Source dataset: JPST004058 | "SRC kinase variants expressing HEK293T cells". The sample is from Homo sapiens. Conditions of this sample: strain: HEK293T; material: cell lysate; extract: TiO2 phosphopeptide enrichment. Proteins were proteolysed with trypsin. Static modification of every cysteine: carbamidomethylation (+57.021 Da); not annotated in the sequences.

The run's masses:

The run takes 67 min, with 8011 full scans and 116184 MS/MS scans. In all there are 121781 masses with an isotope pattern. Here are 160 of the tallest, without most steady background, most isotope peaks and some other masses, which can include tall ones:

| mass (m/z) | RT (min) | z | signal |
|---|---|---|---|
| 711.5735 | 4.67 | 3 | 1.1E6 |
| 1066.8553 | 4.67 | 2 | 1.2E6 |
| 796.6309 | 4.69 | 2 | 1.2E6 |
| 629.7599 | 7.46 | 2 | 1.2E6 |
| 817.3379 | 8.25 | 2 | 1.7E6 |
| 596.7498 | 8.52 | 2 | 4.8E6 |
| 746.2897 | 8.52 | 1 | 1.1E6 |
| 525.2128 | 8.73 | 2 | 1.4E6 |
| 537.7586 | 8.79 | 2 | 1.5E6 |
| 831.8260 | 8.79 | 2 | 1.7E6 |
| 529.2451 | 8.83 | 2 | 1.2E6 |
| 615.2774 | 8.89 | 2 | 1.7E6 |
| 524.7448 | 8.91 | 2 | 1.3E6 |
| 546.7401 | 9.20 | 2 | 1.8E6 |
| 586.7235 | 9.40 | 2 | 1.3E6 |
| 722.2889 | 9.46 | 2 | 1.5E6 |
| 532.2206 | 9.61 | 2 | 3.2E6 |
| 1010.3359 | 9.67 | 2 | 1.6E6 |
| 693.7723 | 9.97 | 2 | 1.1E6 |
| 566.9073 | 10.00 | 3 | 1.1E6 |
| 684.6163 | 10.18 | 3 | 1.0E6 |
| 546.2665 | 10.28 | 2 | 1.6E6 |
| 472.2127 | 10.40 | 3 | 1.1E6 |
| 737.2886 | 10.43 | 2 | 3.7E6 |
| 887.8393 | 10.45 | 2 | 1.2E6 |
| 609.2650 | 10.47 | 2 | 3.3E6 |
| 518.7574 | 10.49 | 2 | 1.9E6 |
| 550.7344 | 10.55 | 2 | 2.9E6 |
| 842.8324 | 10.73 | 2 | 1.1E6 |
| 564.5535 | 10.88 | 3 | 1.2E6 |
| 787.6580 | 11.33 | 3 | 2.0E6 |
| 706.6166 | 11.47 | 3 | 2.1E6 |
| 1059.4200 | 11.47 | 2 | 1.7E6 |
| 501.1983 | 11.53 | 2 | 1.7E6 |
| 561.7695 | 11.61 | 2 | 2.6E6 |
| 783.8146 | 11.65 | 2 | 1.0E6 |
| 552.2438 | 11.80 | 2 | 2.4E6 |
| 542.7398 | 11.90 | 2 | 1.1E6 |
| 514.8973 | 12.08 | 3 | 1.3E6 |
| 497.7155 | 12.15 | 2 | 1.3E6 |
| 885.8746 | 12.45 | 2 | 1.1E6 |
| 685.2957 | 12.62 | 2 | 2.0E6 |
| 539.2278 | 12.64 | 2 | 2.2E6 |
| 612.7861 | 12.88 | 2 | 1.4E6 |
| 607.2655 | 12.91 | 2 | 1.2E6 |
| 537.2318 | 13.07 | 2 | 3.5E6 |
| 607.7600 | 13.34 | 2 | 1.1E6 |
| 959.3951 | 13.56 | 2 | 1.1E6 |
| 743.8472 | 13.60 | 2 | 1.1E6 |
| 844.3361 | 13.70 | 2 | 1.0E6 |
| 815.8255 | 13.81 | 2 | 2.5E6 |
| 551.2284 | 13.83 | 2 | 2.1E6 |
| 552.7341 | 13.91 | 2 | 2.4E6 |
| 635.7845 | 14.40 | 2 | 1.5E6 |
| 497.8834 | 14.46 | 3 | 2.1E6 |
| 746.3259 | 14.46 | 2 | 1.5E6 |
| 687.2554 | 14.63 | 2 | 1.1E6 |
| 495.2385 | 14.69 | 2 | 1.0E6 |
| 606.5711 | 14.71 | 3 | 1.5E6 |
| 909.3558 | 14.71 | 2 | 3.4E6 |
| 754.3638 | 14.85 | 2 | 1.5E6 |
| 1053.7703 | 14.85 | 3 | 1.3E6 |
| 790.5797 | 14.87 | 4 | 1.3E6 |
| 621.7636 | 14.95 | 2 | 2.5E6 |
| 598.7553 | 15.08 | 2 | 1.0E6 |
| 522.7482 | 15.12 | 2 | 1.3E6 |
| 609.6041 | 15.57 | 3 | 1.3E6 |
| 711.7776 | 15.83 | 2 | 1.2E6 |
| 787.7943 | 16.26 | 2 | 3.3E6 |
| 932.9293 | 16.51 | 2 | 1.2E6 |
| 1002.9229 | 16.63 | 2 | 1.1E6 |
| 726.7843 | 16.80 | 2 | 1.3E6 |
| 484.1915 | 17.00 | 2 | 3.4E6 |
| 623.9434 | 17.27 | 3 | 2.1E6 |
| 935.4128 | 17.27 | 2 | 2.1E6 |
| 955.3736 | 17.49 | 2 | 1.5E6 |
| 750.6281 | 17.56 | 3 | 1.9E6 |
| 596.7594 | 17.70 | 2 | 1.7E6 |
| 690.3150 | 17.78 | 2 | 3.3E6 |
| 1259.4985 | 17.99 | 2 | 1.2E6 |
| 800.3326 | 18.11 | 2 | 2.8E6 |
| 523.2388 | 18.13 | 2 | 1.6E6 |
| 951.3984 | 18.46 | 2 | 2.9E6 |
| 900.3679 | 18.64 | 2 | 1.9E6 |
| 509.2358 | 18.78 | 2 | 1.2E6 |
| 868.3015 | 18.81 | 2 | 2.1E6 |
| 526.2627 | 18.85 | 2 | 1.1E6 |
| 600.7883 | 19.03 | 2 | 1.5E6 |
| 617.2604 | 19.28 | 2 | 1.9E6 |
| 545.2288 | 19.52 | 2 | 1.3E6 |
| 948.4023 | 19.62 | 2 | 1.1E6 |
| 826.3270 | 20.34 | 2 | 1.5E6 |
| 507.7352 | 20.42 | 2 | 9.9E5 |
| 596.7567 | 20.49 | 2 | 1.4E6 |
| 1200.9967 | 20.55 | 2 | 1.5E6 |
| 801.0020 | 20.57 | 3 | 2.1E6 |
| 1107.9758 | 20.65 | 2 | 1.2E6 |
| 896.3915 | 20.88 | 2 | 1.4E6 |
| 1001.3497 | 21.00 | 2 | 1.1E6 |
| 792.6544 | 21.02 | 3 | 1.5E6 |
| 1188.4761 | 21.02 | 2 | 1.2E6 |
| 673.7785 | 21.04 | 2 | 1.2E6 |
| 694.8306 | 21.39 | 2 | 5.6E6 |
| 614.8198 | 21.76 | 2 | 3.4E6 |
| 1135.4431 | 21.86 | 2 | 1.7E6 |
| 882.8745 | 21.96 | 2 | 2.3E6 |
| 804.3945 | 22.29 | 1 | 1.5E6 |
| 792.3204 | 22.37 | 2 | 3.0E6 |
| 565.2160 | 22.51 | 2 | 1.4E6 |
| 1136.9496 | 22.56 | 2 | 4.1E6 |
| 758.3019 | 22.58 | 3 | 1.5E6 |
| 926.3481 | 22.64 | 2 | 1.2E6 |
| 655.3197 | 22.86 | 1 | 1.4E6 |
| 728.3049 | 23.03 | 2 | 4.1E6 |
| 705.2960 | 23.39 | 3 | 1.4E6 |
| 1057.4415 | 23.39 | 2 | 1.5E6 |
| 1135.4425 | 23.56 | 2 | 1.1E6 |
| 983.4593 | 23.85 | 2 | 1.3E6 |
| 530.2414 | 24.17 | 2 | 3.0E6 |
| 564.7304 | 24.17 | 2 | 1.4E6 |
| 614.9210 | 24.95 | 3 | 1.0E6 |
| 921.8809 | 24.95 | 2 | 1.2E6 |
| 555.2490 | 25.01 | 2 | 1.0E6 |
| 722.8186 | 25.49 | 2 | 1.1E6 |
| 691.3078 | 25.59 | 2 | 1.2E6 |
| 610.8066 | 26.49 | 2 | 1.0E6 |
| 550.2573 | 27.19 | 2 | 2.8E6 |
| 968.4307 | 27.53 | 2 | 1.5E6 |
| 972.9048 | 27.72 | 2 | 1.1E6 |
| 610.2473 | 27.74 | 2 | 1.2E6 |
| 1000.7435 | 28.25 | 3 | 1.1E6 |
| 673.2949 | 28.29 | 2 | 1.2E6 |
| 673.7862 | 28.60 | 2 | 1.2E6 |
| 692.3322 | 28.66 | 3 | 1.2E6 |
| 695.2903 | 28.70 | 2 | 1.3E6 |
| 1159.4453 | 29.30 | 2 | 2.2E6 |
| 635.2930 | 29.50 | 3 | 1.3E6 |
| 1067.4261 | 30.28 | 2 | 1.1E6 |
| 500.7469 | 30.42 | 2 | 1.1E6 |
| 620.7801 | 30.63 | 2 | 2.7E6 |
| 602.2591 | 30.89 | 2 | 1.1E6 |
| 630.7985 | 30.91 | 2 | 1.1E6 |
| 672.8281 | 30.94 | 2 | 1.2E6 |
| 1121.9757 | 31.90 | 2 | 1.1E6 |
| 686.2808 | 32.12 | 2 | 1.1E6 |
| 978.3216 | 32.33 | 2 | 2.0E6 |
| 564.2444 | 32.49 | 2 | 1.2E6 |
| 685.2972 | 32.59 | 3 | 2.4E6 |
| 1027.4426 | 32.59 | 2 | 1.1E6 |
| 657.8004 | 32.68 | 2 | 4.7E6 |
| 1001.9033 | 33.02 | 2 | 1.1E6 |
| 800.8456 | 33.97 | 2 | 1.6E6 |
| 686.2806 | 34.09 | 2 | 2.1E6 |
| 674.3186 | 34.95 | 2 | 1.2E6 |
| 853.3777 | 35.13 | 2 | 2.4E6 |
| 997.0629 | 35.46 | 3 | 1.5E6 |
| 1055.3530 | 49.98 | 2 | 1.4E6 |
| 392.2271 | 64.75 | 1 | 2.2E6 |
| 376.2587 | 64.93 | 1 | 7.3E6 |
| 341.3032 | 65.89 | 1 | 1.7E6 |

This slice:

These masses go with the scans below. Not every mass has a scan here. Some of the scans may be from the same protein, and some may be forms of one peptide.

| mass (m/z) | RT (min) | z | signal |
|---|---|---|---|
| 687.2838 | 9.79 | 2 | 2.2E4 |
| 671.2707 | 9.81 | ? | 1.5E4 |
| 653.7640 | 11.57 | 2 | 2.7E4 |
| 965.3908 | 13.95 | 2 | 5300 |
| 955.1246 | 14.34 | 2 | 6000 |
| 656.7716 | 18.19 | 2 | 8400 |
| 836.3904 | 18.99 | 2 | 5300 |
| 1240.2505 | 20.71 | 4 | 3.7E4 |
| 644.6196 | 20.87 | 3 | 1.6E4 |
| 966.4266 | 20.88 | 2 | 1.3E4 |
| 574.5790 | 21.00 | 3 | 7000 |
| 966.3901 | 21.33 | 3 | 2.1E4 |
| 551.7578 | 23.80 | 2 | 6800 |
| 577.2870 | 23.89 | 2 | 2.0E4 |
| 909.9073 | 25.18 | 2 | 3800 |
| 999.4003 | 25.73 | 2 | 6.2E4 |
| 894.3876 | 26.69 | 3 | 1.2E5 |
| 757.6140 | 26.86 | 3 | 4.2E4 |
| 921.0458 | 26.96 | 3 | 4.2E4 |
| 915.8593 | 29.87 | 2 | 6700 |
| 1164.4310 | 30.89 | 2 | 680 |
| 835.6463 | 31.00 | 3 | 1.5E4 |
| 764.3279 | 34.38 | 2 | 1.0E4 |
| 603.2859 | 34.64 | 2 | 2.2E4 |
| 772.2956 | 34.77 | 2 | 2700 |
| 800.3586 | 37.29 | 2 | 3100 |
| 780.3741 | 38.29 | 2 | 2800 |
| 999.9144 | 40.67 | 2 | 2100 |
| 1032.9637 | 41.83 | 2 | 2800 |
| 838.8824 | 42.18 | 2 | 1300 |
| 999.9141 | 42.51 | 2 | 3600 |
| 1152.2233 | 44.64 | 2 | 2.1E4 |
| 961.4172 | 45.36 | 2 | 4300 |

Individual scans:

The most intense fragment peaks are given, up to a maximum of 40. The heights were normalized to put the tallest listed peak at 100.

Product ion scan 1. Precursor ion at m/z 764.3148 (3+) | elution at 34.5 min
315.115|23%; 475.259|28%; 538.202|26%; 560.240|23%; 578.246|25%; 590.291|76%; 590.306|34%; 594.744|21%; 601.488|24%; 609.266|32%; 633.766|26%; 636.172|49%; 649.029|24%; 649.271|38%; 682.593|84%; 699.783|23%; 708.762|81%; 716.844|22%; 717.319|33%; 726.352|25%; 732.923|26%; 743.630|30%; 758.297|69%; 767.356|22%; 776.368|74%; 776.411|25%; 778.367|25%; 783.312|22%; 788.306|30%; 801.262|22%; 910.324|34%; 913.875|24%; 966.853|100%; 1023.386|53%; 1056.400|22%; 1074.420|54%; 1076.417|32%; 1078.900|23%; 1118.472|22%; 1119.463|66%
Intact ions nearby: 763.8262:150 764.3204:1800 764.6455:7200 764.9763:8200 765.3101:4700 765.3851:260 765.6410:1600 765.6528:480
Annotated peaks: 475.259 is y4, 578.246 is b11-H2O++, 590.291 is y5, 609.266 is y9++, 708.762 is b12++, 758.297 is b13++, 776.368 is y6, 1023.386 is y17-H2O++, 1056.400 is b10-H2O, 1074.420 is b10, 1118.472 is y8
Best hit: KVY(ph)ASSGDGEVY(ph)VWDVNSR
Probability: 0.85
From: U3 small nucleolar RNA-associated protein 18 homolog (UTP18, Q9Y5J1)

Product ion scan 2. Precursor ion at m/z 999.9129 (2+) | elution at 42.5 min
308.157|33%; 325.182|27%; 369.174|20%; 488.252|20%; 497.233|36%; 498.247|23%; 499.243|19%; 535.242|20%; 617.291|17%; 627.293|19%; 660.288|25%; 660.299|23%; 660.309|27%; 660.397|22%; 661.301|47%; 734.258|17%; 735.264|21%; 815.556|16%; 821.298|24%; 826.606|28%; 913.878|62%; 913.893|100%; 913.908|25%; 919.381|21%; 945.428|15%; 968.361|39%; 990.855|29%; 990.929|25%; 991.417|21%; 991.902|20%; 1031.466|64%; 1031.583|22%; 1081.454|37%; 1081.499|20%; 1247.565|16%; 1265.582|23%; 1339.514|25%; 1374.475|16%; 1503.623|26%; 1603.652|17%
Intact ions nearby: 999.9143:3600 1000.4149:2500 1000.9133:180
Annotated peaks: 488.252 is int. PQVY, 497.233 is b5, 535.242 is int. YEEL, 617.291 is int. PQVYE, 660.299 is b6, 734.258 is y5, 821.298 is y6, 913.893 is y14++, 968.361 is y7, 991.417 is precursor-NH3++, 1031.466 is b9, 1081.454 is y8, 1247.565 is b11-H2O, 1265.582 is b11, 1339.514 is y10
Best hit: GDPQVYEELFSY(ph)SCPK
Probability: 0.90
From: Eukaryotic translation initiation factor 3 subunit L (EIF3L, Q9Y262)

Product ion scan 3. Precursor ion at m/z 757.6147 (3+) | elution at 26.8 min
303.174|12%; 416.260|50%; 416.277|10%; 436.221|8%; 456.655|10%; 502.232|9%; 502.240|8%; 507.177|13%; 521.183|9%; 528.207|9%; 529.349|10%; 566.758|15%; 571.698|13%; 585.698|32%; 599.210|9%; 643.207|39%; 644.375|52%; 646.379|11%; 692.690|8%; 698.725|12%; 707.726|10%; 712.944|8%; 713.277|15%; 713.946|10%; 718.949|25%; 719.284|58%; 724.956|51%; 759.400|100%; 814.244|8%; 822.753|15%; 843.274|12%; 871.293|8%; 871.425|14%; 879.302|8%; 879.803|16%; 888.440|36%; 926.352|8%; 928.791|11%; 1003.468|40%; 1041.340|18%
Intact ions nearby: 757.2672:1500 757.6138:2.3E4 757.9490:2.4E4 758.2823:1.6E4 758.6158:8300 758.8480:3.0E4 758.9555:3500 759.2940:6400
Annotated peaks: 303.174 is y2, 416.260 is y3, 456.655 is b8-H3PO4++, 502.240 is y8++, 521.183 is b9-H3PO4++, 529.349 is y4, 566.758 is y9++, 585.698 is b10-H3PO4++, 599.210 is b5, 643.207 is b11-H3PO4++, 644.375 is y5, 707.726 is b12-H3PO4++, 724.956 is precursor-H3PO4+++, 759.400 is y6, 814.244 is b13++, 822.753 is b14-H3PO4++, 843.274 is b7, 871.425 is y7-NH3, 879.302 is b15-H3PO4++, 879.803 is b15-H3PO4++ 13C, 888.440 is y7, 1003.468 is y8, 1041.340 is b9-H3PO4
Best hit: KTS(ph)SDDES(ph)EEDEDDLLQR
Probability: 0.45
Next best: KTSS(ph)DDES(ph)EEDEDDLLQR, probability 0.30; KT(ph)SSDDES(ph)EEDEDDLLQR, probability 0.20
Same sequence; the site is what is uncertain.
From: U3 small nucleolar RNA-associated protein 18 homolog (UTP18, Q9Y5J1)

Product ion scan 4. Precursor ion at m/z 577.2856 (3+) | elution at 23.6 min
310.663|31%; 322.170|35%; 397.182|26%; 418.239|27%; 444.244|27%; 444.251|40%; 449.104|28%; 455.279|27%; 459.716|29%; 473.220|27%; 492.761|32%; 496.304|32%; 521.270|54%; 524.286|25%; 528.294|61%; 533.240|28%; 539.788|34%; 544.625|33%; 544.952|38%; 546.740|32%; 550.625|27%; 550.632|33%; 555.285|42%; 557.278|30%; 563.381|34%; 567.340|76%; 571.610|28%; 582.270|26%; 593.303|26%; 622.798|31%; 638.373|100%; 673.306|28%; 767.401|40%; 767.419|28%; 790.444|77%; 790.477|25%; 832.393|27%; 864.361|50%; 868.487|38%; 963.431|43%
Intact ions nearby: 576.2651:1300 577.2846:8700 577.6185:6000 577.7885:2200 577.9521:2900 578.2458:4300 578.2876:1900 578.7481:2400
Annotated peaks: 473.220 is b8-H2O++, 496.304 is y4, 544.625 is precursor-H3PO4+++, 546.740 is b9++, 555.285 is b5-H3PO4, 567.340 is y5, 571.610 is precursor-NH3+++, 622.798 is y11++, 638.373 is y6, 767.419 is y7, 864.361 is b7, 963.431 is b8
Best hit: TLRDS(ph)PNVEAAHLAR
Probability: 0.95
From: Zinc finger transcription factor Trps1 (TRPS1, Q9UHF7)

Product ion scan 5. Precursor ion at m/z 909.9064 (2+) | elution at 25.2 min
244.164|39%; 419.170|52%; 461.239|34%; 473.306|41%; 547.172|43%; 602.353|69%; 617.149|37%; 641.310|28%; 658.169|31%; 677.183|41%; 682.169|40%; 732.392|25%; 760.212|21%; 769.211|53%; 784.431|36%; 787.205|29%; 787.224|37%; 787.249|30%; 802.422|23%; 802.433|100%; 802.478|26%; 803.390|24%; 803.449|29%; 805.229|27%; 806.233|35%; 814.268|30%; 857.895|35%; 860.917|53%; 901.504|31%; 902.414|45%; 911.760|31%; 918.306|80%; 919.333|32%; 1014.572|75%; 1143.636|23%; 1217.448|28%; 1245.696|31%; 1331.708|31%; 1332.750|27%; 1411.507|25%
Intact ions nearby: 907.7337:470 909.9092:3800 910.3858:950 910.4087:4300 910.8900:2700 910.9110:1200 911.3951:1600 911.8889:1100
Annotated peaks: 244.164 is y2, 473.306 is y4, 602.353 is y5, 658.169 is b5-H2O, 784.431 is y7-H2O, 787.224 is b6-H2O, 802.433 is y7, 805.229 is b6, 860.917 is precursor-H3PO4++, 901.504 is y8, 918.306 is b7, 1014.572 is y9, 1143.636 is y10, 1217.448 is b10, 1331.708 is y12
Best hit: DY(ph)ESTEIVAEETKPK
Probability: 0.99
From: A-kinase anchor protein 5 (AKAP5, P24588)

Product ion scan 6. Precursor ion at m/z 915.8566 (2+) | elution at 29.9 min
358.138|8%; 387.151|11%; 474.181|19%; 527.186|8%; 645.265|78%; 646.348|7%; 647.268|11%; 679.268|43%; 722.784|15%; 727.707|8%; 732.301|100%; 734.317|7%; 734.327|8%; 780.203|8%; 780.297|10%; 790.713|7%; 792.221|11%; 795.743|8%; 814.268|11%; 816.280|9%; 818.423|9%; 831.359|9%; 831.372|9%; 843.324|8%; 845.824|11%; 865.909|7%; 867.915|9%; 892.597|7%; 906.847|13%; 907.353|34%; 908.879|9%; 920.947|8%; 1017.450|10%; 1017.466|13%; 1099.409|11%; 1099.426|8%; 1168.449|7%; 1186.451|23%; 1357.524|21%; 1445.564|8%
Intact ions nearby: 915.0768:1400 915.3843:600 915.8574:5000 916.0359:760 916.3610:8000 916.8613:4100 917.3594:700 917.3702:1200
Annotated peaks: 387.151 is b4, 474.181 is b5, 645.265 is y5, 679.268 is y10++, 722.784 is y11++, 732.301 is y6, 780.297 is y12++, 814.268 is b7, 831.359 is y7, 906.847 is precursor-H2O++, 907.353 is precursor-NH3++, 1017.450 is y8, 1099.409 is b9, 1168.449 is b10-H2O, 1186.451 is b10, 1357.524 is y10
Best hit: AAEDSPY(ph)WVSPAY(ph)SK
Probability: 0.98
From: WD repeat-containing protein 70 (WDR70, Q9NW82)

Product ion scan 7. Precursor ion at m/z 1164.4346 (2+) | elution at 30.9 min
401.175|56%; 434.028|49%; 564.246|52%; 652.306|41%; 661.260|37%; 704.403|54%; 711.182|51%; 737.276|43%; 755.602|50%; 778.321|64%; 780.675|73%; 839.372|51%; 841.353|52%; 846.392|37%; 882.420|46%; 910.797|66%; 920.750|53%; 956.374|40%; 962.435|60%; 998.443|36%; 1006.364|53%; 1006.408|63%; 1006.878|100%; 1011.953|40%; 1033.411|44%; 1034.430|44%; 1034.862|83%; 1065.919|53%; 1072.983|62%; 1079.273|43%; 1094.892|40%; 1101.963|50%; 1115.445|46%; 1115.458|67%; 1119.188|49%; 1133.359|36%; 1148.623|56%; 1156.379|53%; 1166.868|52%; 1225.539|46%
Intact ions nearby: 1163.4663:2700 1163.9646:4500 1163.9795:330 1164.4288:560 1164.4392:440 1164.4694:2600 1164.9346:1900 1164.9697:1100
Annotated peaks: 401.175 is b3, 564.246 is b4, 661.260 is b5-NH3, 841.353 is b6, 846.392 is y8, 956.374 is b7, 1065.919 is y18-H3PO4++, 1115.445 is precursor-H3PO4++
Best hit: VWDYNYDDES(ph)DSDTEAAPR
Probability: 0.80
From: Interferon alpha/beta receptor 2 (IFNAR2, P48551), if the peptide is right

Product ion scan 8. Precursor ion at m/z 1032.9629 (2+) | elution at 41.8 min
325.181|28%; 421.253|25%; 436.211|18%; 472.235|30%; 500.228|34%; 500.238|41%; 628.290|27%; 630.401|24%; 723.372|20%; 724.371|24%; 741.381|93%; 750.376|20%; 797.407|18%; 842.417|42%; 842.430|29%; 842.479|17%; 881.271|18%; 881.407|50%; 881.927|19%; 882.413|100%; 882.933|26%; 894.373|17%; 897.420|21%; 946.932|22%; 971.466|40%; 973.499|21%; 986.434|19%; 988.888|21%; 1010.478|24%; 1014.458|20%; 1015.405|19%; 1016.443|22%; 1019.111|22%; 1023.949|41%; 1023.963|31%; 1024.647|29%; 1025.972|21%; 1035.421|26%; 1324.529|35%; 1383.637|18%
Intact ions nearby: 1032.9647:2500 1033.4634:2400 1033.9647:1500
Annotated peaks: 421.253 is y3, 500.238 is b5, 628.290 is b6, 723.372 is b7-H2O, 741.381 is b7, 842.430 is b8, 881.407 is y14++, 894.373 is y6, 971.466 is b9, 1023.963 is precursor-H2O++, 1324.529 is y10, 1383.637 is b13-H2O
Best hit: SSEPVQLTEAETEY(ph)FVR
Probability: 0.60
Next best: SSEPVQLTEAET(ph)EYFVR, probability 0.35
Same sequence; the site is what is uncertain.
From: Coatomer subunit gamma-2 (COPG2, Q9UBF2)

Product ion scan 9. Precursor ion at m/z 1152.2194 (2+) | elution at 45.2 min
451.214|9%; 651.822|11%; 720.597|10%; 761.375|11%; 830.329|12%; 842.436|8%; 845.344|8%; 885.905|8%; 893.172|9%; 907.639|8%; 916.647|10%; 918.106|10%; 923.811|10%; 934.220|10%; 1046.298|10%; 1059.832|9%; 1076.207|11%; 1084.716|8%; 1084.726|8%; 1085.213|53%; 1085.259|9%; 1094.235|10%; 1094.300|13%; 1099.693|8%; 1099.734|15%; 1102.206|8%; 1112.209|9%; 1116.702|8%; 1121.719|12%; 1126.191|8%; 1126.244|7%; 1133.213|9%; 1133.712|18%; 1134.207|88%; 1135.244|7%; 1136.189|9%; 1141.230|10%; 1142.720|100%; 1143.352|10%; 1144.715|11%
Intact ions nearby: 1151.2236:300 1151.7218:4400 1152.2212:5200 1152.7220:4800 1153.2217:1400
Annotated peaks: nothing assigned
Best hit: no confident match

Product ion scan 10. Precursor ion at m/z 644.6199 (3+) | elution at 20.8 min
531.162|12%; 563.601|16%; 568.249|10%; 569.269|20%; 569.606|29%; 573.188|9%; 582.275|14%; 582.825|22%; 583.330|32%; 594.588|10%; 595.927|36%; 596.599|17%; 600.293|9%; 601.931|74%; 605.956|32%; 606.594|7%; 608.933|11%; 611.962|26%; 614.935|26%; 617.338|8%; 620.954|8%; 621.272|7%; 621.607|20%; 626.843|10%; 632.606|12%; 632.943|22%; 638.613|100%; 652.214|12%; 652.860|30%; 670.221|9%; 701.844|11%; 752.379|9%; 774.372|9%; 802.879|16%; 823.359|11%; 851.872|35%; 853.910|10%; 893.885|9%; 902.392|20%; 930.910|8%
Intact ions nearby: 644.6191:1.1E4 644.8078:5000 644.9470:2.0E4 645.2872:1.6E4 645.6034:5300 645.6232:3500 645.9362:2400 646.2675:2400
Annotated peaks: 568.249 is y15+++, 582.825 is y11++, 583.330 is y11++ 13C, 601.931 is y16+++, 611.962 is precursor-H3PO4+++, 617.338 is y12-H3PO4++, 638.613 is precursor-H2O+++, 652.860 is y13-H3PO4++, 670.221 is b7-H3PO4, 701.844 is y13++, 774.372 is y14-H3PO4++, 802.879 is y15-H3PO4++, 823.359 is y14++, 851.872 is y15++, 893.885 is y16-NH3++, 902.392 is y16++, 930.910 is y17++
Best hit: AGTGY(ph)AS(ph)PDRTHVLAAGK
Probability: 0.90
From: WD repeat-containing protein 62 (WDR62, O43379)

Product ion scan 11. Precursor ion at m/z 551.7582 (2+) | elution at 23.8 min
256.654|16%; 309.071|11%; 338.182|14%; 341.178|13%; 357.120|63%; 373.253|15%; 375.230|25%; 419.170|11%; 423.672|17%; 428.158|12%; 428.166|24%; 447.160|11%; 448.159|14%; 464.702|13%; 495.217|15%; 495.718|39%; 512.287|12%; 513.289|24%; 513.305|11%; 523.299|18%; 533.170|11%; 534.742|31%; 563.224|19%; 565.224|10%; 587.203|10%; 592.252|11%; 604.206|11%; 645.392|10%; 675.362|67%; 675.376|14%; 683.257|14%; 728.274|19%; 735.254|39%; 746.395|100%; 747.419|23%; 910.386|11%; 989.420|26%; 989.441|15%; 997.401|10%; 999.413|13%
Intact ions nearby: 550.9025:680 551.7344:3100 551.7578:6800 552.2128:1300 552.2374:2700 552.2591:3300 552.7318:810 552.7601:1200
Annotated peaks: 256.654 is y4++, 338.182 is y5++, 357.120 is b2, 375.230 is y3, 428.158 is b3, 464.702 is b7++, 495.217 is y7++, 512.287 is y4, 675.362 is y5, 728.274 is b5, 746.395 is y6, 910.386 is b7-H2O, 989.420 is y7
Best hit: LY(ph)AYHLSR
Probability: 0.99
From: Dipeptidyl peptidase 3 (DPP3, Q9NY33)

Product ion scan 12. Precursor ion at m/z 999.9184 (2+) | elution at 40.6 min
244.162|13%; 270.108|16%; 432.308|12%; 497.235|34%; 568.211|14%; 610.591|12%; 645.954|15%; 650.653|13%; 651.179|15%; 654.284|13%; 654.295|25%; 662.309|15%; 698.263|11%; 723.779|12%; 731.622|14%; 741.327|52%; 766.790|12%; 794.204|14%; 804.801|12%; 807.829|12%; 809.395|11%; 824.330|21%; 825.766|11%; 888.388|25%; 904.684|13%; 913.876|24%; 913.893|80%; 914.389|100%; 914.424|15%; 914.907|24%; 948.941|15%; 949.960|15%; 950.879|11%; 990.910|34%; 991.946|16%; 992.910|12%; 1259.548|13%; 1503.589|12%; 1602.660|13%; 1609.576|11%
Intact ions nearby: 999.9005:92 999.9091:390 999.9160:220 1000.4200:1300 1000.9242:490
Annotated peaks: 244.162 is y2, 270.108 is b3, 497.235 is b5, 568.211 is int. PQVY(ph), 654.295 is y5, 741.327 is y6, 888.388 is y7, 913.893 is y14++, 914.389 is y14++ 13C, 990.910 is precursor-H2O++, 1259.548 is y10
Best hit: GDPQVY(ph)EELFSYSCPK
Probability: 0.99
From: Eukaryotic translation initiation factor 3 subunit L (EIF3L, Q9Y262)

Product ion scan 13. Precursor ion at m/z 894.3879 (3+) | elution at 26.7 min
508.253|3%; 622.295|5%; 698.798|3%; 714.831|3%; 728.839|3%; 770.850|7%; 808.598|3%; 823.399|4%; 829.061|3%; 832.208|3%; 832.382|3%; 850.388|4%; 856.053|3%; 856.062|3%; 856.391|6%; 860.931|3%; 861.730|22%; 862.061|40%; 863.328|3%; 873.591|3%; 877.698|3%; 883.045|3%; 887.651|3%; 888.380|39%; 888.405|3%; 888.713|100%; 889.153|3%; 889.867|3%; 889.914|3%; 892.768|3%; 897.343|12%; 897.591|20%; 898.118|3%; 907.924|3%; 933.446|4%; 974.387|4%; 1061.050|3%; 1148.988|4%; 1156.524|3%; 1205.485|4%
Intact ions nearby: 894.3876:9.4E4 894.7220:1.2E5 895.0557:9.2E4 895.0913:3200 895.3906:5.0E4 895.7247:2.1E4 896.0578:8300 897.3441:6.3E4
Annotated peaks: 622.295 is b5, 861.730 is precursor-H3PO4+++, 862.061 is precursor-H3PO4+++ 13C, 888.380 is precursor-H2O+++, 888.713 is precursor-NH3+++, 897.343 is y7-H3PO4, 933.446 is b8-H2O, 1156.524 is b19-H3PO4++, 1205.485 is b19++
Best hit: QQDLHLESPQRQPEY(ph)SPES(ph)PR
Probability: 0.15
Next best: QQDLHLESPQRQPEYS(ph)PES(ph)PR, probability 0.15; QQDLHLESPQRQPEY(ph)S(ph)PESPR, probability 0.10; QQDLHLES(ph)PQRQPEYSPES(ph)PR, probability 0.05
Same sequence; the site is what is uncertain.
From: Coiled-coil domain-containing protein 86 (CCDC86, Q9H6F5), if the peptide is right

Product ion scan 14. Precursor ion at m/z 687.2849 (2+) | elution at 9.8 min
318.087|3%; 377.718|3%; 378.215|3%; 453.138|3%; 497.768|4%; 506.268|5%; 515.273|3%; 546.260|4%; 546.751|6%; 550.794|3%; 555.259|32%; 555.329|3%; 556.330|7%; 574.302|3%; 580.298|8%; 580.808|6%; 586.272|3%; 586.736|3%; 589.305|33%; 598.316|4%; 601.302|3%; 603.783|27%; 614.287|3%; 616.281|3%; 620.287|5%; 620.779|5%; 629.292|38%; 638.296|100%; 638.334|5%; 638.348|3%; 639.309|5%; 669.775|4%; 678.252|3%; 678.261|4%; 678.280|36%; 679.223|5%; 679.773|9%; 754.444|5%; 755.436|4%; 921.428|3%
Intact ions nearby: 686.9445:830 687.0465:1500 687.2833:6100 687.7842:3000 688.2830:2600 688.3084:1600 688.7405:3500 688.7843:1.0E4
Annotated peaks: 377.718 is y6++, 453.138 is b4, 506.268 is y9-H3PO4++, 555.259 is y9++, 556.330 is y4, 603.783 is y10++, 638.296 is precursor-H3PO4++, 678.280 is precursor-H2O++, 921.428 is y7
Best hit: S(ph)PTSS(ph)PTPQRR
Probability: 0.95
From: Dynamin-1 (DNM1, Q05193)

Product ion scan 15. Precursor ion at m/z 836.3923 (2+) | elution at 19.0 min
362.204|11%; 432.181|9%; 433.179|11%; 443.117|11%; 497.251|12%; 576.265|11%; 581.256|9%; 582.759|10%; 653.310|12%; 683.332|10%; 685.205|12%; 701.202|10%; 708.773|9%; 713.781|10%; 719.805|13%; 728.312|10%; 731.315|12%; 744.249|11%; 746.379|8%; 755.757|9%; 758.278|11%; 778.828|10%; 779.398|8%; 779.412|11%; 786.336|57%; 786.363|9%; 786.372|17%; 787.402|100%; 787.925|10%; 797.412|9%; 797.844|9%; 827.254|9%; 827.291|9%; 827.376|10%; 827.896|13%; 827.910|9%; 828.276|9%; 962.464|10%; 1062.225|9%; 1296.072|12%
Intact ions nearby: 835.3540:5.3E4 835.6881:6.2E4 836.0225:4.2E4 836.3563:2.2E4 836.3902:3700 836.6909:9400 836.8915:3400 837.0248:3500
Annotated peaks: 746.379 is y6, 787.402 is precursor-H3PO4++, 827.376 is precursor-H2O++, 962.464 is y8
Best hit: TRLS(ph)TASEETVQNR
Probability: 0.30
Next best: T(ph)RLSTASEETVQNR, probability 0.10; TRLST(ph)ASEETVQNR, probability 0.10; TRLSTAS(ph)EETVQNR, probability 0.10
Same sequence; the site is what is uncertain.
From: WD repeat-containing protein 62 (WDR62, O43379), if the peptide is right

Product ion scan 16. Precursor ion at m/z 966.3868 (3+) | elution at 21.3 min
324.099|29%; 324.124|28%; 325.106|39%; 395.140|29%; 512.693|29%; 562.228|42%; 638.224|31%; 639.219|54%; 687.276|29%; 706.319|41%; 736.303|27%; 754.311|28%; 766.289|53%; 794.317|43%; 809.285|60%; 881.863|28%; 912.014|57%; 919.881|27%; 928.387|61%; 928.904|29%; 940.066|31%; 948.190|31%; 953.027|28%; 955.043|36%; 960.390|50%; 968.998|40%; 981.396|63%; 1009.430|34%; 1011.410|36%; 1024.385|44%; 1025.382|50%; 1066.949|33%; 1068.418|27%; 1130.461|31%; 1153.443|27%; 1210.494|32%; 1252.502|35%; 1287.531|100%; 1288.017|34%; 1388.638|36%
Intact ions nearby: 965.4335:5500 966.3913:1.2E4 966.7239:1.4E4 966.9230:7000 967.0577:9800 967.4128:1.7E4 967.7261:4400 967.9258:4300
Annotated peaks: 324.099 is b2, 395.140 is b3, 512.693 is y9++, 562.228 is y10++, 638.224 is b5, 706.319 is int. PENHEV, 736.303 is b12++, 754.311 is y14-H2O++, 766.289 is b6, 809.285 is y6, 928.387 is b16-H2O++, 960.390 is precursor-H2O+++, 1009.430 is b18++, 1024.385 is y9, 1025.382 is y9 13C, 1130.461 is y20++, 1153.443 is b21++, 1210.494 is y11, 1287.531 is y23++
Best hit: YCADQQPENHEVDTSVSGAGCTTY(ph)K
Probability: 0.90
From: RAB7A-interacting MON1-CCZ1 complex subunit 1 (RIMOC1, A6NDU8)

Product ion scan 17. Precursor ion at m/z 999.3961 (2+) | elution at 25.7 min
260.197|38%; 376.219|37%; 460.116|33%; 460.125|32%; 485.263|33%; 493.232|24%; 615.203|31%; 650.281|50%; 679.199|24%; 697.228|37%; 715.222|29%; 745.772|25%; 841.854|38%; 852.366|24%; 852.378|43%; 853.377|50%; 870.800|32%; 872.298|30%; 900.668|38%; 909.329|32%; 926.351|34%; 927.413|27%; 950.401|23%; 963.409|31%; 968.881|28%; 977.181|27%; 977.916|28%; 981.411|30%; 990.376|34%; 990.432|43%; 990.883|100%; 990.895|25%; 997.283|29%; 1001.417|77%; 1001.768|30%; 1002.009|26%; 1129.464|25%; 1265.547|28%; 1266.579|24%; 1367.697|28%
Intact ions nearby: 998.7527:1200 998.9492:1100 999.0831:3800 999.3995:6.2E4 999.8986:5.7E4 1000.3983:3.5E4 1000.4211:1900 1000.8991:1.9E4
Annotated peaks: 260.197 is y2, 460.116 is b3, 650.281 is y5, 745.772 is b12-H2O++, 852.378 is y7, 926.351 is b15++, 950.401 is precursor-H3PO4++, 963.409 is y8-H2O, 981.411 is y8, 990.883 is precursor-NH3++, 1265.547 is y10
Best hit: TY(ph)DATTHFETTCDDIK
Probability: 0.55
Next best: T(ph)YDATTHFETTCDDIK, probability 0.30
Same sequence; the site is what is uncertain.
From: Rab GDP dissociation inhibitor beta (GDI2, P50395)

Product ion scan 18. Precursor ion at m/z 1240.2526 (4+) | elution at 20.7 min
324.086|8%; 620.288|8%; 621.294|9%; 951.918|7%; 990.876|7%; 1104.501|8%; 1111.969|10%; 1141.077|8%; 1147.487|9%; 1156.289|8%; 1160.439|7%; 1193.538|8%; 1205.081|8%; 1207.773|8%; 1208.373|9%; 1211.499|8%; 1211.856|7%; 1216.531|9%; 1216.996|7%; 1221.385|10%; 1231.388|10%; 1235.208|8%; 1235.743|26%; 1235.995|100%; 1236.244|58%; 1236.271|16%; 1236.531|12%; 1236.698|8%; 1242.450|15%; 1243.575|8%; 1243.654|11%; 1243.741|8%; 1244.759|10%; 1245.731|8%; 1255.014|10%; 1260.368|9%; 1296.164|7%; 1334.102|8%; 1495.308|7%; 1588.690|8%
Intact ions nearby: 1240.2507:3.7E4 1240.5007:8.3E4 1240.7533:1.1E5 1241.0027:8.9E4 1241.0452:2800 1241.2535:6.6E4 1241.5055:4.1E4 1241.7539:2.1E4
Annotated peaks: nothing assigned
Best hit: none found

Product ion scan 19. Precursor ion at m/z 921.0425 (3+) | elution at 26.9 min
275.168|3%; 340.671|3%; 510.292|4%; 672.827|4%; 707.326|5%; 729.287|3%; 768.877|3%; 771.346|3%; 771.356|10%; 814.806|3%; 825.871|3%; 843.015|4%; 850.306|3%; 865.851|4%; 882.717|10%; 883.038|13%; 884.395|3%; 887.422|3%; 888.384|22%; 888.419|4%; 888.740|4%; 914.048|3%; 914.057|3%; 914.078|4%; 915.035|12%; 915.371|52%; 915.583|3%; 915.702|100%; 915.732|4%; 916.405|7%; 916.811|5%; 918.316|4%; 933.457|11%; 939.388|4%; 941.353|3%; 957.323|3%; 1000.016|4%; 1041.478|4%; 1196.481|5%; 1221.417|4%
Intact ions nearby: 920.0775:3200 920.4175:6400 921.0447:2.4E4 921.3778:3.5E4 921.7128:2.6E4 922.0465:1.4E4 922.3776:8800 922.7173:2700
Annotated peaks: 865.851 is y13++, 888.384 is precursor-H3PO4+++, 915.035 is precursor-H2O+++, 915.371 is precursor-NH3+++, 915.702 is precursor-NH3+++ 13C, 933.457 is b8-H3PO4, 1196.481 is b19-H3PO4++, 1221.417 is y9
Best hit: QQDLHLES(ph)PQRQPEY(ph)SPES(ph)PR
Probability: 0.15
Next best: QQDLHLES(ph)PQRQPEYS(ph)PES(ph)PR, probability 0.10; QQDLHLES(ph)PQRQPEY(ph)S(ph)PESPR, probability 0.10
Same sequence; the site is what is uncertain.
From: Coiled-coil domain-containing protein 86 (CCDC86, Q9H6F5), if the peptide is right

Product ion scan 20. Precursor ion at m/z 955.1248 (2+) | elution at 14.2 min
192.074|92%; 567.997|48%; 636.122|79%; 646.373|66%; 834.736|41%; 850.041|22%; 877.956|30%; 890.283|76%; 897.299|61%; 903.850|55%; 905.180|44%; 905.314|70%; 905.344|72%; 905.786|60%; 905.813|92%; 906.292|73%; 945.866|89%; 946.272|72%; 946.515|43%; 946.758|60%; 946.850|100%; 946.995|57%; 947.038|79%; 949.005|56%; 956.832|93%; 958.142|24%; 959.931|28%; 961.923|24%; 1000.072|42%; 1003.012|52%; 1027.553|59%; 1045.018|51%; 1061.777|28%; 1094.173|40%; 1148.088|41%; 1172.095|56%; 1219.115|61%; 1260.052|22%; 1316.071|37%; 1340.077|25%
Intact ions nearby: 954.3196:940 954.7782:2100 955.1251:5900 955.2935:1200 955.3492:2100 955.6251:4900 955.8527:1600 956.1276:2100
Annotated peaks: nothing assigned
Best hit: unassigned

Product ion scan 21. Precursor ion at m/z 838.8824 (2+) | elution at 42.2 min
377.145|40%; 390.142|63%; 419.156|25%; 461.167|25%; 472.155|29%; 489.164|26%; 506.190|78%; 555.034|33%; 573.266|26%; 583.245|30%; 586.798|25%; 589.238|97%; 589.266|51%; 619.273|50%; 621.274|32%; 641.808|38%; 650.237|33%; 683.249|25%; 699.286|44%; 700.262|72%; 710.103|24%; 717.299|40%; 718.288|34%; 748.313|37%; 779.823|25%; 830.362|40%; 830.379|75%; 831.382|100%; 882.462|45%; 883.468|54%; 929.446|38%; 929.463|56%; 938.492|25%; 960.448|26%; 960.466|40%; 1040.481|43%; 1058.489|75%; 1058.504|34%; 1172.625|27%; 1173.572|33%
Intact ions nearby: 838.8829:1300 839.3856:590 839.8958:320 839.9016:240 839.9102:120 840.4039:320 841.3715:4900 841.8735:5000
Annotated peaks: 377.145 is b3, 390.142 is y2, 489.164 is b4-NH3, 506.190 is b4, 589.238 is y4, 619.273 is b5, 641.808 is y10-H2O++, 700.262 is y5-NH3, 717.299 is y5, 748.313 is b6, 830.362 is precursor-NH3++, 830.379 is y6, 929.446 is y7, 960.466 is b8, 1040.481 is y8-H2O, 1058.489 is y8
Best hit: DNFELEVLQAQY(ph)K
Probability: 0.99
From: ATR-interacting protein (ATRIP, Q8WXE1)

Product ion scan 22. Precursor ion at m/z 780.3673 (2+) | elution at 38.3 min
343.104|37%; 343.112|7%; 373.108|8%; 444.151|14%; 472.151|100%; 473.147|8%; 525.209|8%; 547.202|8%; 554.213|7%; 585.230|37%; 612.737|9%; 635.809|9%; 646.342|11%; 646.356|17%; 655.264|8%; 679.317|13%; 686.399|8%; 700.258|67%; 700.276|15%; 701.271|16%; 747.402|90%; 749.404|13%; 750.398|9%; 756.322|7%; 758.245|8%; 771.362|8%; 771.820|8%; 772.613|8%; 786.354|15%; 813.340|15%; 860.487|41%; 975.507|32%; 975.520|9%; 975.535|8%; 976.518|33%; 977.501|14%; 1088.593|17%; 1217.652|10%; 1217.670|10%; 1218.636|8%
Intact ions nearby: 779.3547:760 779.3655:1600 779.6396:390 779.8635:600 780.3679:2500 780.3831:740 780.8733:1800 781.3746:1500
Annotated peaks: 343.104 is b2, 444.151 is a3, 472.151 is b3, 585.230 is b4, 646.356 is y6, 700.258 is b5, 747.402 is y7, 771.362 is precursor-H2O++, 813.340 is b6, 860.487 is y8, 975.507 is y9, 976.518 is y9 13C, 1088.593 is y10, 1217.652 is y11
Best hit: VY(ph)EIDITDASVVR
Probability: 0.90
From: WD repeat-containing protein 70 (WDR70, Q9NW82)

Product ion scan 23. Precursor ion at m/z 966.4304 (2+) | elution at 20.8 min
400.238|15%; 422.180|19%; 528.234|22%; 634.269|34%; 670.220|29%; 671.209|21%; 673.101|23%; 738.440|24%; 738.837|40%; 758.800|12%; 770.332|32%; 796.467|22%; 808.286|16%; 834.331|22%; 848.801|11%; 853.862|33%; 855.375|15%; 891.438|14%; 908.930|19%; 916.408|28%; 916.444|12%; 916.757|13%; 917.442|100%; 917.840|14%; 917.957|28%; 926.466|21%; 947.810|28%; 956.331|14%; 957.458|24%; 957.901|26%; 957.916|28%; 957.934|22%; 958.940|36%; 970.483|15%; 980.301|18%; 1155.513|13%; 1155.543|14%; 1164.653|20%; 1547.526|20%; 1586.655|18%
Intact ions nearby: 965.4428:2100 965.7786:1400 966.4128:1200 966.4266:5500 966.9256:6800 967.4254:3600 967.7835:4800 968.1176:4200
Annotated peaks: 670.220 is b7-H3PO4, 796.467 is y8, 917.442 is precursor-H3PO4++, 957.916 is precursor-NH3++, 1164.653 is y11, 1586.655 is b14
Best hit: AGTGY(ph)AS(ph)PDRTHVLAAGK
Probability: 0.45
Next best: AGT(ph)GY(ph)ASPDRTHVLAAGK, probability 0.05; AGT(ph)GYAS(ph)PDRTHVLAAGK, probability 0.05
Same sequence; the site is what is uncertain.
From: WD repeat-containing protein 62 (WDR62, O43379), if the peptide is right

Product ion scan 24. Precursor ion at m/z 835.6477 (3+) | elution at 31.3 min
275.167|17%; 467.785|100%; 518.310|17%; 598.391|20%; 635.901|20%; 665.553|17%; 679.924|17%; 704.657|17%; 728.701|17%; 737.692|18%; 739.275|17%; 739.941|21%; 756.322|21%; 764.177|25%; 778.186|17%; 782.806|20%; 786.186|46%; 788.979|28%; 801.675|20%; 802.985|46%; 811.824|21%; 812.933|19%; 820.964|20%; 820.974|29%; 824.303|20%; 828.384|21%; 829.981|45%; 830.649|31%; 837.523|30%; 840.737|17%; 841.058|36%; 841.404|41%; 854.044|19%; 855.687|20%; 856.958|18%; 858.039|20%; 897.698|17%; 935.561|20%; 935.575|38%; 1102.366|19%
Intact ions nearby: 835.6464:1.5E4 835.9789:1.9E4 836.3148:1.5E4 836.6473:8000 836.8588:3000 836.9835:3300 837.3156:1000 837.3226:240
Annotated peaks: nothing assigned
Best hit: not identified

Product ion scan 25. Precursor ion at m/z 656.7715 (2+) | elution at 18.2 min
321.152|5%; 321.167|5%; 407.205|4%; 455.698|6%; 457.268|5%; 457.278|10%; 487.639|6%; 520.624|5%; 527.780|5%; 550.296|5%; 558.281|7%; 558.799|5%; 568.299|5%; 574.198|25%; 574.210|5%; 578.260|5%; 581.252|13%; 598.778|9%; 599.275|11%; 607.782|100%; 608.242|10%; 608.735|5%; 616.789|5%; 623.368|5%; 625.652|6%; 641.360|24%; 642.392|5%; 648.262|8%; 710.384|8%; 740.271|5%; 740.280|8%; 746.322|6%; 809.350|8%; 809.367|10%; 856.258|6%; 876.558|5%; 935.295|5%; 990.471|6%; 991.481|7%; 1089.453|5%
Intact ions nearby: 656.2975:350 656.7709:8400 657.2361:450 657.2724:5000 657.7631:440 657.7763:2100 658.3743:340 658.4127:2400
Annotated peaks: 407.205 is b4-H3PO4, 457.278 is y4, 574.198 is b5-H3PO4, 607.782 is precursor-H3PO4++, 641.360 is y6, 648.262 is precursor-NH3++, 710.384 is y7-H3PO4, 856.258 is b7, 935.295 is b8-H2O, 990.471 is y9-H3PO4, 991.481 is y9-H3PO4 13C
Best hit: SHS(ph)LS(ph)PSPVNK
Probability: 0.50
Next best: S(ph)HSLS(ph)PSPVNK, probability 0.35
Same sequence; the site is what is uncertain.
From: Centrosomal protein of 95 kDa (CEP95, Q96GE4)

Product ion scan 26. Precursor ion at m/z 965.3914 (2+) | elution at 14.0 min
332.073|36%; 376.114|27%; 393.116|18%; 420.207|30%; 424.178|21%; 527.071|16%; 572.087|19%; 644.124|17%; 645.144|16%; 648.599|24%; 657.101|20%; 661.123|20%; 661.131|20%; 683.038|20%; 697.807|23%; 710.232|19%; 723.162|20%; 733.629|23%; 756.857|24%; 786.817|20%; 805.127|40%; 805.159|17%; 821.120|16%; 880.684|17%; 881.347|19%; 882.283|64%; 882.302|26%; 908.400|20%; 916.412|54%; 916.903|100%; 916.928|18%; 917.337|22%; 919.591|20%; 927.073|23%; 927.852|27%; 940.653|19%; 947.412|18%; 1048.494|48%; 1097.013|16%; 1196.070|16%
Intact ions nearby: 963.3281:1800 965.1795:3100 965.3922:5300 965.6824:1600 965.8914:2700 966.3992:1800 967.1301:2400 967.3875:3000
Annotated peaks: 393.116 is b3, 420.207 is y4, 424.178 is b4-H3PO4, 710.232 is b6, 881.347 is b9-H3PO4, 882.283 is b8, 1048.494 is y11
Best hit: S(ph)PQESTGDPGNSSSVSEGK
Probability: 0.80
From: Zinc finger transcription factor Trps1 (TRPS1, Q9UHF7), if the peptide is right

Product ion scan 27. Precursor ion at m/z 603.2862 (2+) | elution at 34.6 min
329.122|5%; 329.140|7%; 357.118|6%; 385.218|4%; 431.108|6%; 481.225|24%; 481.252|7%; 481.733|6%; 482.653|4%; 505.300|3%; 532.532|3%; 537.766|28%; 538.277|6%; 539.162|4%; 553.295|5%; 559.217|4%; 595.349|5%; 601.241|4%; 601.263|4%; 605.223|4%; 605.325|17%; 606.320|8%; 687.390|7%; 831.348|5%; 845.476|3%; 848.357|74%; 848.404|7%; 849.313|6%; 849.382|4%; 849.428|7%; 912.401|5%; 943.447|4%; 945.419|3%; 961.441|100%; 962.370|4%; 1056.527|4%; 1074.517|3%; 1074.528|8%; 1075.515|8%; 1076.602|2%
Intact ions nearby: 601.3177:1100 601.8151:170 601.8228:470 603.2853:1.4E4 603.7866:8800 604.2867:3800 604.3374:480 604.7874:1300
Annotated peaks: 481.225 is y7++, 537.766 is y8++, 601.241 is b4, 605.325 is y5, 848.357 is y6, 912.401 is b7-H2O, 961.441 is y7, 1074.528 is y8
Best hit: MLLY(ph)TEVTR
Probability: 0.99
From: Rab GDP dissociation inhibitor beta (GDI2, P50395) (or a close relative)

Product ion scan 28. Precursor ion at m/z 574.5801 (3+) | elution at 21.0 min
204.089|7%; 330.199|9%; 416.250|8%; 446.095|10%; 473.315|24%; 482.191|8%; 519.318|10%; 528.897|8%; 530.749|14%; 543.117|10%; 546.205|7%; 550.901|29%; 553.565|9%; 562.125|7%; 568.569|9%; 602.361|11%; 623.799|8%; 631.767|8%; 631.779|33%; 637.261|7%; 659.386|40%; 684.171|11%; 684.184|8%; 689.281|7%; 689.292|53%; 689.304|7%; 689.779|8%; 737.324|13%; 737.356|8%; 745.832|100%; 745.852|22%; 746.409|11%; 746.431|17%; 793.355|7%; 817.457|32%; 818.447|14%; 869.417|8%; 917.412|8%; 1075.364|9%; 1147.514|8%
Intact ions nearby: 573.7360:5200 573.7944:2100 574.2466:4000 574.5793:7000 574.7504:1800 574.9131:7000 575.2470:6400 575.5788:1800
Annotated peaks: 330.199 is y6++, 446.095 is int. DSY(ph), 473.315 is y4, 530.749 is y9++, 550.901 is y14+++, 568.569 is precursor-H2O+++, 602.361 is y5, 631.779 is y11++, 659.386 is y6, 689.292 is y12++, 737.324 is y13-NH3++, 745.832 is y13++, 746.409 is y7, 817.457 is y8, 1147.514 is y10
Best hit: ACLDDSY(ph)ASGEGLKR
Probability: 0.99
From: IQ motif and SEC7 domain-containing protein 1 (IQSEC1, Q6DN90)

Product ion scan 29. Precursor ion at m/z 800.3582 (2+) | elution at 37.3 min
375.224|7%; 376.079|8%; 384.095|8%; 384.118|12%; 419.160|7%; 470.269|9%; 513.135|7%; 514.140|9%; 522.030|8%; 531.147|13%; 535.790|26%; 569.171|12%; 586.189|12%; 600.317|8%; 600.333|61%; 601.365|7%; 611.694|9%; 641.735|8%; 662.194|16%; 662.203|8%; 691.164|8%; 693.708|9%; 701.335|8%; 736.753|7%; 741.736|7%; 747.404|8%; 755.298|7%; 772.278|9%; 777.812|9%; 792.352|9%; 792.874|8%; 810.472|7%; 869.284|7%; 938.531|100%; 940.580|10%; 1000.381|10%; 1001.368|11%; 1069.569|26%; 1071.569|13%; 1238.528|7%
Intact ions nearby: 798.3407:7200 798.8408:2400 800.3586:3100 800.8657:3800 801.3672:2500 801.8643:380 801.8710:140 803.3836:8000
Annotated peaks: 375.224 is y3, 384.095 is b3-H2O, 419.160 is int. SAEM, 513.135 is b4-H2O, 531.147 is b4, 600.333 is y5, 662.194 is b5, 869.284 is b7-H2O, 938.531 is y8, 1000.381 is b8, 1069.569 is y9
Best hit: Y(ph)SAEMPQLPQDLK
Probability: 0.90
From: DNA polymerase alpha catalytic subunit (POLA1, P09884)

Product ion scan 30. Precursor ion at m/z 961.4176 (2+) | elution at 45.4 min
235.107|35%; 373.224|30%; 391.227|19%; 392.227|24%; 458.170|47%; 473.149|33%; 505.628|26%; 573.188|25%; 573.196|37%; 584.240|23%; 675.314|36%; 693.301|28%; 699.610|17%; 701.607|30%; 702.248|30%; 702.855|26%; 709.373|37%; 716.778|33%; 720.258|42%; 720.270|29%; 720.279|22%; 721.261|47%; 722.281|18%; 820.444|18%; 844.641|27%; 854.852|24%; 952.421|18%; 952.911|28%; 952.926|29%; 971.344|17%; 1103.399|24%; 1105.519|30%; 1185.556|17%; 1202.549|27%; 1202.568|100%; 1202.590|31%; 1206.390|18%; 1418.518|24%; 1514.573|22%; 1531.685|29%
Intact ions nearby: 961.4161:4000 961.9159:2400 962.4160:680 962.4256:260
Annotated peaks: 373.224 is y3-H2O, 458.170 is b3, 573.196 is b4, 675.314 is y12++, 702.248 is b5-H2O, 720.270 is b5, 952.421 is precursor-H2O++, 952.911 is precursor-NH3++, 952.926 is precursor-H2O++ 13C, 971.344 is b8-NH3, 1103.399 is b9, 1105.519 is y10, 1185.556 is y11-NH3, 1202.568 is y11, 1418.518 is b12, 1514.573 is b13-NH3
Best hit: TLY(ph)DFPGNDAEDLPFK
Probability: 0.90
From: Crk-like protein (CRKL, P46109)

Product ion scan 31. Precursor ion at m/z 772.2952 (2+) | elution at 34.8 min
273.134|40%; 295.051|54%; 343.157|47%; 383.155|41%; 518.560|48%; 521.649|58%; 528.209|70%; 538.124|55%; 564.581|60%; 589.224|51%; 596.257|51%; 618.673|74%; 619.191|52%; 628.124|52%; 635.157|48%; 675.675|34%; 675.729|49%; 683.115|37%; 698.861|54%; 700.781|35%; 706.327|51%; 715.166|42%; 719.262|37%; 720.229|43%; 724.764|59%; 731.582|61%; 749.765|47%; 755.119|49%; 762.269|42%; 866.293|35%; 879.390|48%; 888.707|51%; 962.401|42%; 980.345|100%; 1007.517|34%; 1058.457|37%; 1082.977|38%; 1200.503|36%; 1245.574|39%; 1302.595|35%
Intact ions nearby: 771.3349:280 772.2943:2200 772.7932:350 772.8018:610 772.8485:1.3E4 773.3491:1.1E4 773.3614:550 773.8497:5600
Annotated peaks: 383.155 is b4-H2O, 619.191 is y4, 980.345 is y7
Best hit: EPSSYDFVYHY(ph)G
Probability: 0.45
Next best: EPSSYDFVY(ph)HYG, probability 0.15
Same sequence; the site is what is uncertain.
From: Engulfment and cell motility protein 2 (ELMO2, Q96JJ3), if the peptide is right

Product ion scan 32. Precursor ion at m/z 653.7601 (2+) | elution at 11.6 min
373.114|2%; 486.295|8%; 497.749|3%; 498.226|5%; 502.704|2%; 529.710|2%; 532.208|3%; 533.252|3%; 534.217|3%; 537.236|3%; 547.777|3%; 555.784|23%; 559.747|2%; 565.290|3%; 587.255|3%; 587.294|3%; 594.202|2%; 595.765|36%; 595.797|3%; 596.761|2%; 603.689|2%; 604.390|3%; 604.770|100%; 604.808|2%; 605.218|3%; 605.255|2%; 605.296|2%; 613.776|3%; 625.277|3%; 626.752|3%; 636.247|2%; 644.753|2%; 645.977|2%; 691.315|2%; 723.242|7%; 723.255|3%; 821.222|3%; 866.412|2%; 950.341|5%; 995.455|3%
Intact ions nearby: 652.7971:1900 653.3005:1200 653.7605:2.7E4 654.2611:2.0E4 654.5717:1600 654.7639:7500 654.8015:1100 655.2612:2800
Annotated peaks: 486.295 is y4, 498.226 is y8++, 604.770 is precursor-H3PO4++, 644.753 is precursor-H2O++, 723.242 is b7-H3PO4, 821.222 is b7, 866.412 is y7, 995.455 is y8
Best hit: GSS(ph)ERGS(ph)PIEK
Probability: 0.50
Next best: GS(ph)SERGS(ph)PIEK, probability 0.40
Same sequence; the site is what is uncertain.
From: Zinc finger transcription factor Trps1 (TRPS1, Q9UHF7)

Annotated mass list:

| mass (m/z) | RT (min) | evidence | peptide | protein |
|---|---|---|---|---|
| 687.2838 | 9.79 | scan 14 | S(ph)PTSS(ph)PTPQRR | DNM1 |
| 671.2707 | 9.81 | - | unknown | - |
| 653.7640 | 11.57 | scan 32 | GSS(ph)ERGS(ph)PIEK (site uncertain) | TRPS1 |
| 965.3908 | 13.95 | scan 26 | S(ph)PQESTGDPGNSSSVSEGK (uncertain) | TRPS1, if the peptide is right |
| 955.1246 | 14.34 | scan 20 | unknown | - |
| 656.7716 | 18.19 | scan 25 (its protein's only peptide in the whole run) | SHS(ph)LS(ph)PSPVNK (site uncertain) | CEP95 (rests on one peptide) |
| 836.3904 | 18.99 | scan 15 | TRLS(ph)TASEETVQNR (only a guess) | WDR62, if the peptide is right |
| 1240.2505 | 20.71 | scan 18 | unknown | - |
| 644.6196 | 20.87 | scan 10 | AGTGY(ph)AS(ph)PDRTHVLAAGK | WDR62 |
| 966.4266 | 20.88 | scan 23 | AGTGY(ph)AS(ph)PDRTHVLAAGK (only a guess) | WDR62, if the peptide is right |
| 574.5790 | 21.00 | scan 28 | ACLDDSY(ph)ASGEGLKR | IQSEC1 |
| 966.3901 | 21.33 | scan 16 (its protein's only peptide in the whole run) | YCADQQPENHEVDTSVSGAGCTTY(ph)K | RIMOC1 (rests on one peptide) |
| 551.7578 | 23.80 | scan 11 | LY(ph)AYHLSR | DPP3 |
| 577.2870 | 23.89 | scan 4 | TLRDS(ph)PNVEAAHLAR | TRPS1 |
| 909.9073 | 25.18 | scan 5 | DY(ph)ESTEIVAEETKPK | AKAP5 |
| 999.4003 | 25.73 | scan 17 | TY(ph)DATTHFETTCDDIK (site uncertain) | GDI2 |
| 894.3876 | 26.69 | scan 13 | QQDLHLESPQRQPEY(ph)SPES(ph)PR (only a guess) | CCDC86, if the peptide is right |
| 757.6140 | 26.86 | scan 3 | KTS(ph)SDDES(ph)EEDEDDLLQR (site uncertain) | UTP18 |
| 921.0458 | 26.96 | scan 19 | QQDLHLES(ph)PQRQPEY(ph)SPES(ph)PR (only a guess) | CCDC86, if the peptide is right |
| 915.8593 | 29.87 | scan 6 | AAEDSPY(ph)WVSPAY(ph)SK | WDR70 |
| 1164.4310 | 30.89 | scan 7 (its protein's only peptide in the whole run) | VWDYNYDDES(ph)DSDTEAAPR (uncertain) | IFNAR2, if the peptide is right (rests on one peptide) |
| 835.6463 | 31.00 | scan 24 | unknown | - |
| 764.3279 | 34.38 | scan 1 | KVY(ph)ASSGDGEVY(ph)VWDVNSR | UTP18 |
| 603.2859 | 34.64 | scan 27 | MLLY(ph)TEVTR | GDI2 (or a close relative) |
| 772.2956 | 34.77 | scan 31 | EPSSYDFVYHY(ph)G (only a guess) | ELMO2, if the peptide is right |
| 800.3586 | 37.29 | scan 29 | Y(ph)SAEMPQLPQDLK | POLA1 |
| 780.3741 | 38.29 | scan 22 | VY(ph)EIDITDASVVR | WDR70 |
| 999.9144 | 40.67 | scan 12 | GDPQVY(ph)EELFSYSCPK | EIF3L |
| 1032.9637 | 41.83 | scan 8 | SSEPVQLTEAETEY(ph)FVR (site uncertain) | COPG2 |
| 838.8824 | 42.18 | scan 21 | DNFELEVLQAQY(ph)K | ATRIP |
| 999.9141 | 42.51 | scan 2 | GDPQVYEELFSY(ph)SCPK | EIF3L |
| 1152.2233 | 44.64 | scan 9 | unknown | - |
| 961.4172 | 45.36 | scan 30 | TLY(ph)DFPGNDAEDLPFK | CRKL |

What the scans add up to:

- Scans 1 and 3: 2 peptides of U3 small nucleolar RNA-associated protein 18 homolog (UTP18, Q9Y5J1). These scans cover residues 203-220 and 396-414 of its 556 residues.
- Scans 4 and 32: 2 peptides of Zinc finger transcription factor Trps1 (TRPS1, Q9UHF7). These scans cover residues 826-840 and 1060-1070 of its 1281 residues. Scan 26 may belong here too.
- Scans 6 and 22: 2 peptides of WD repeat-containing protein 70 (WDR70, Q9NW82). These scans cover residues 464-476 and 612-626 of its 654 residues.
- Scans 17 and 27: 2 peptides of Rab GDP dissociation inhibitor beta (GDI2, P50395). These scans cover residues 90-98 and 403-418 of its 445 residues. 1 of the peptides could also come from a close relative.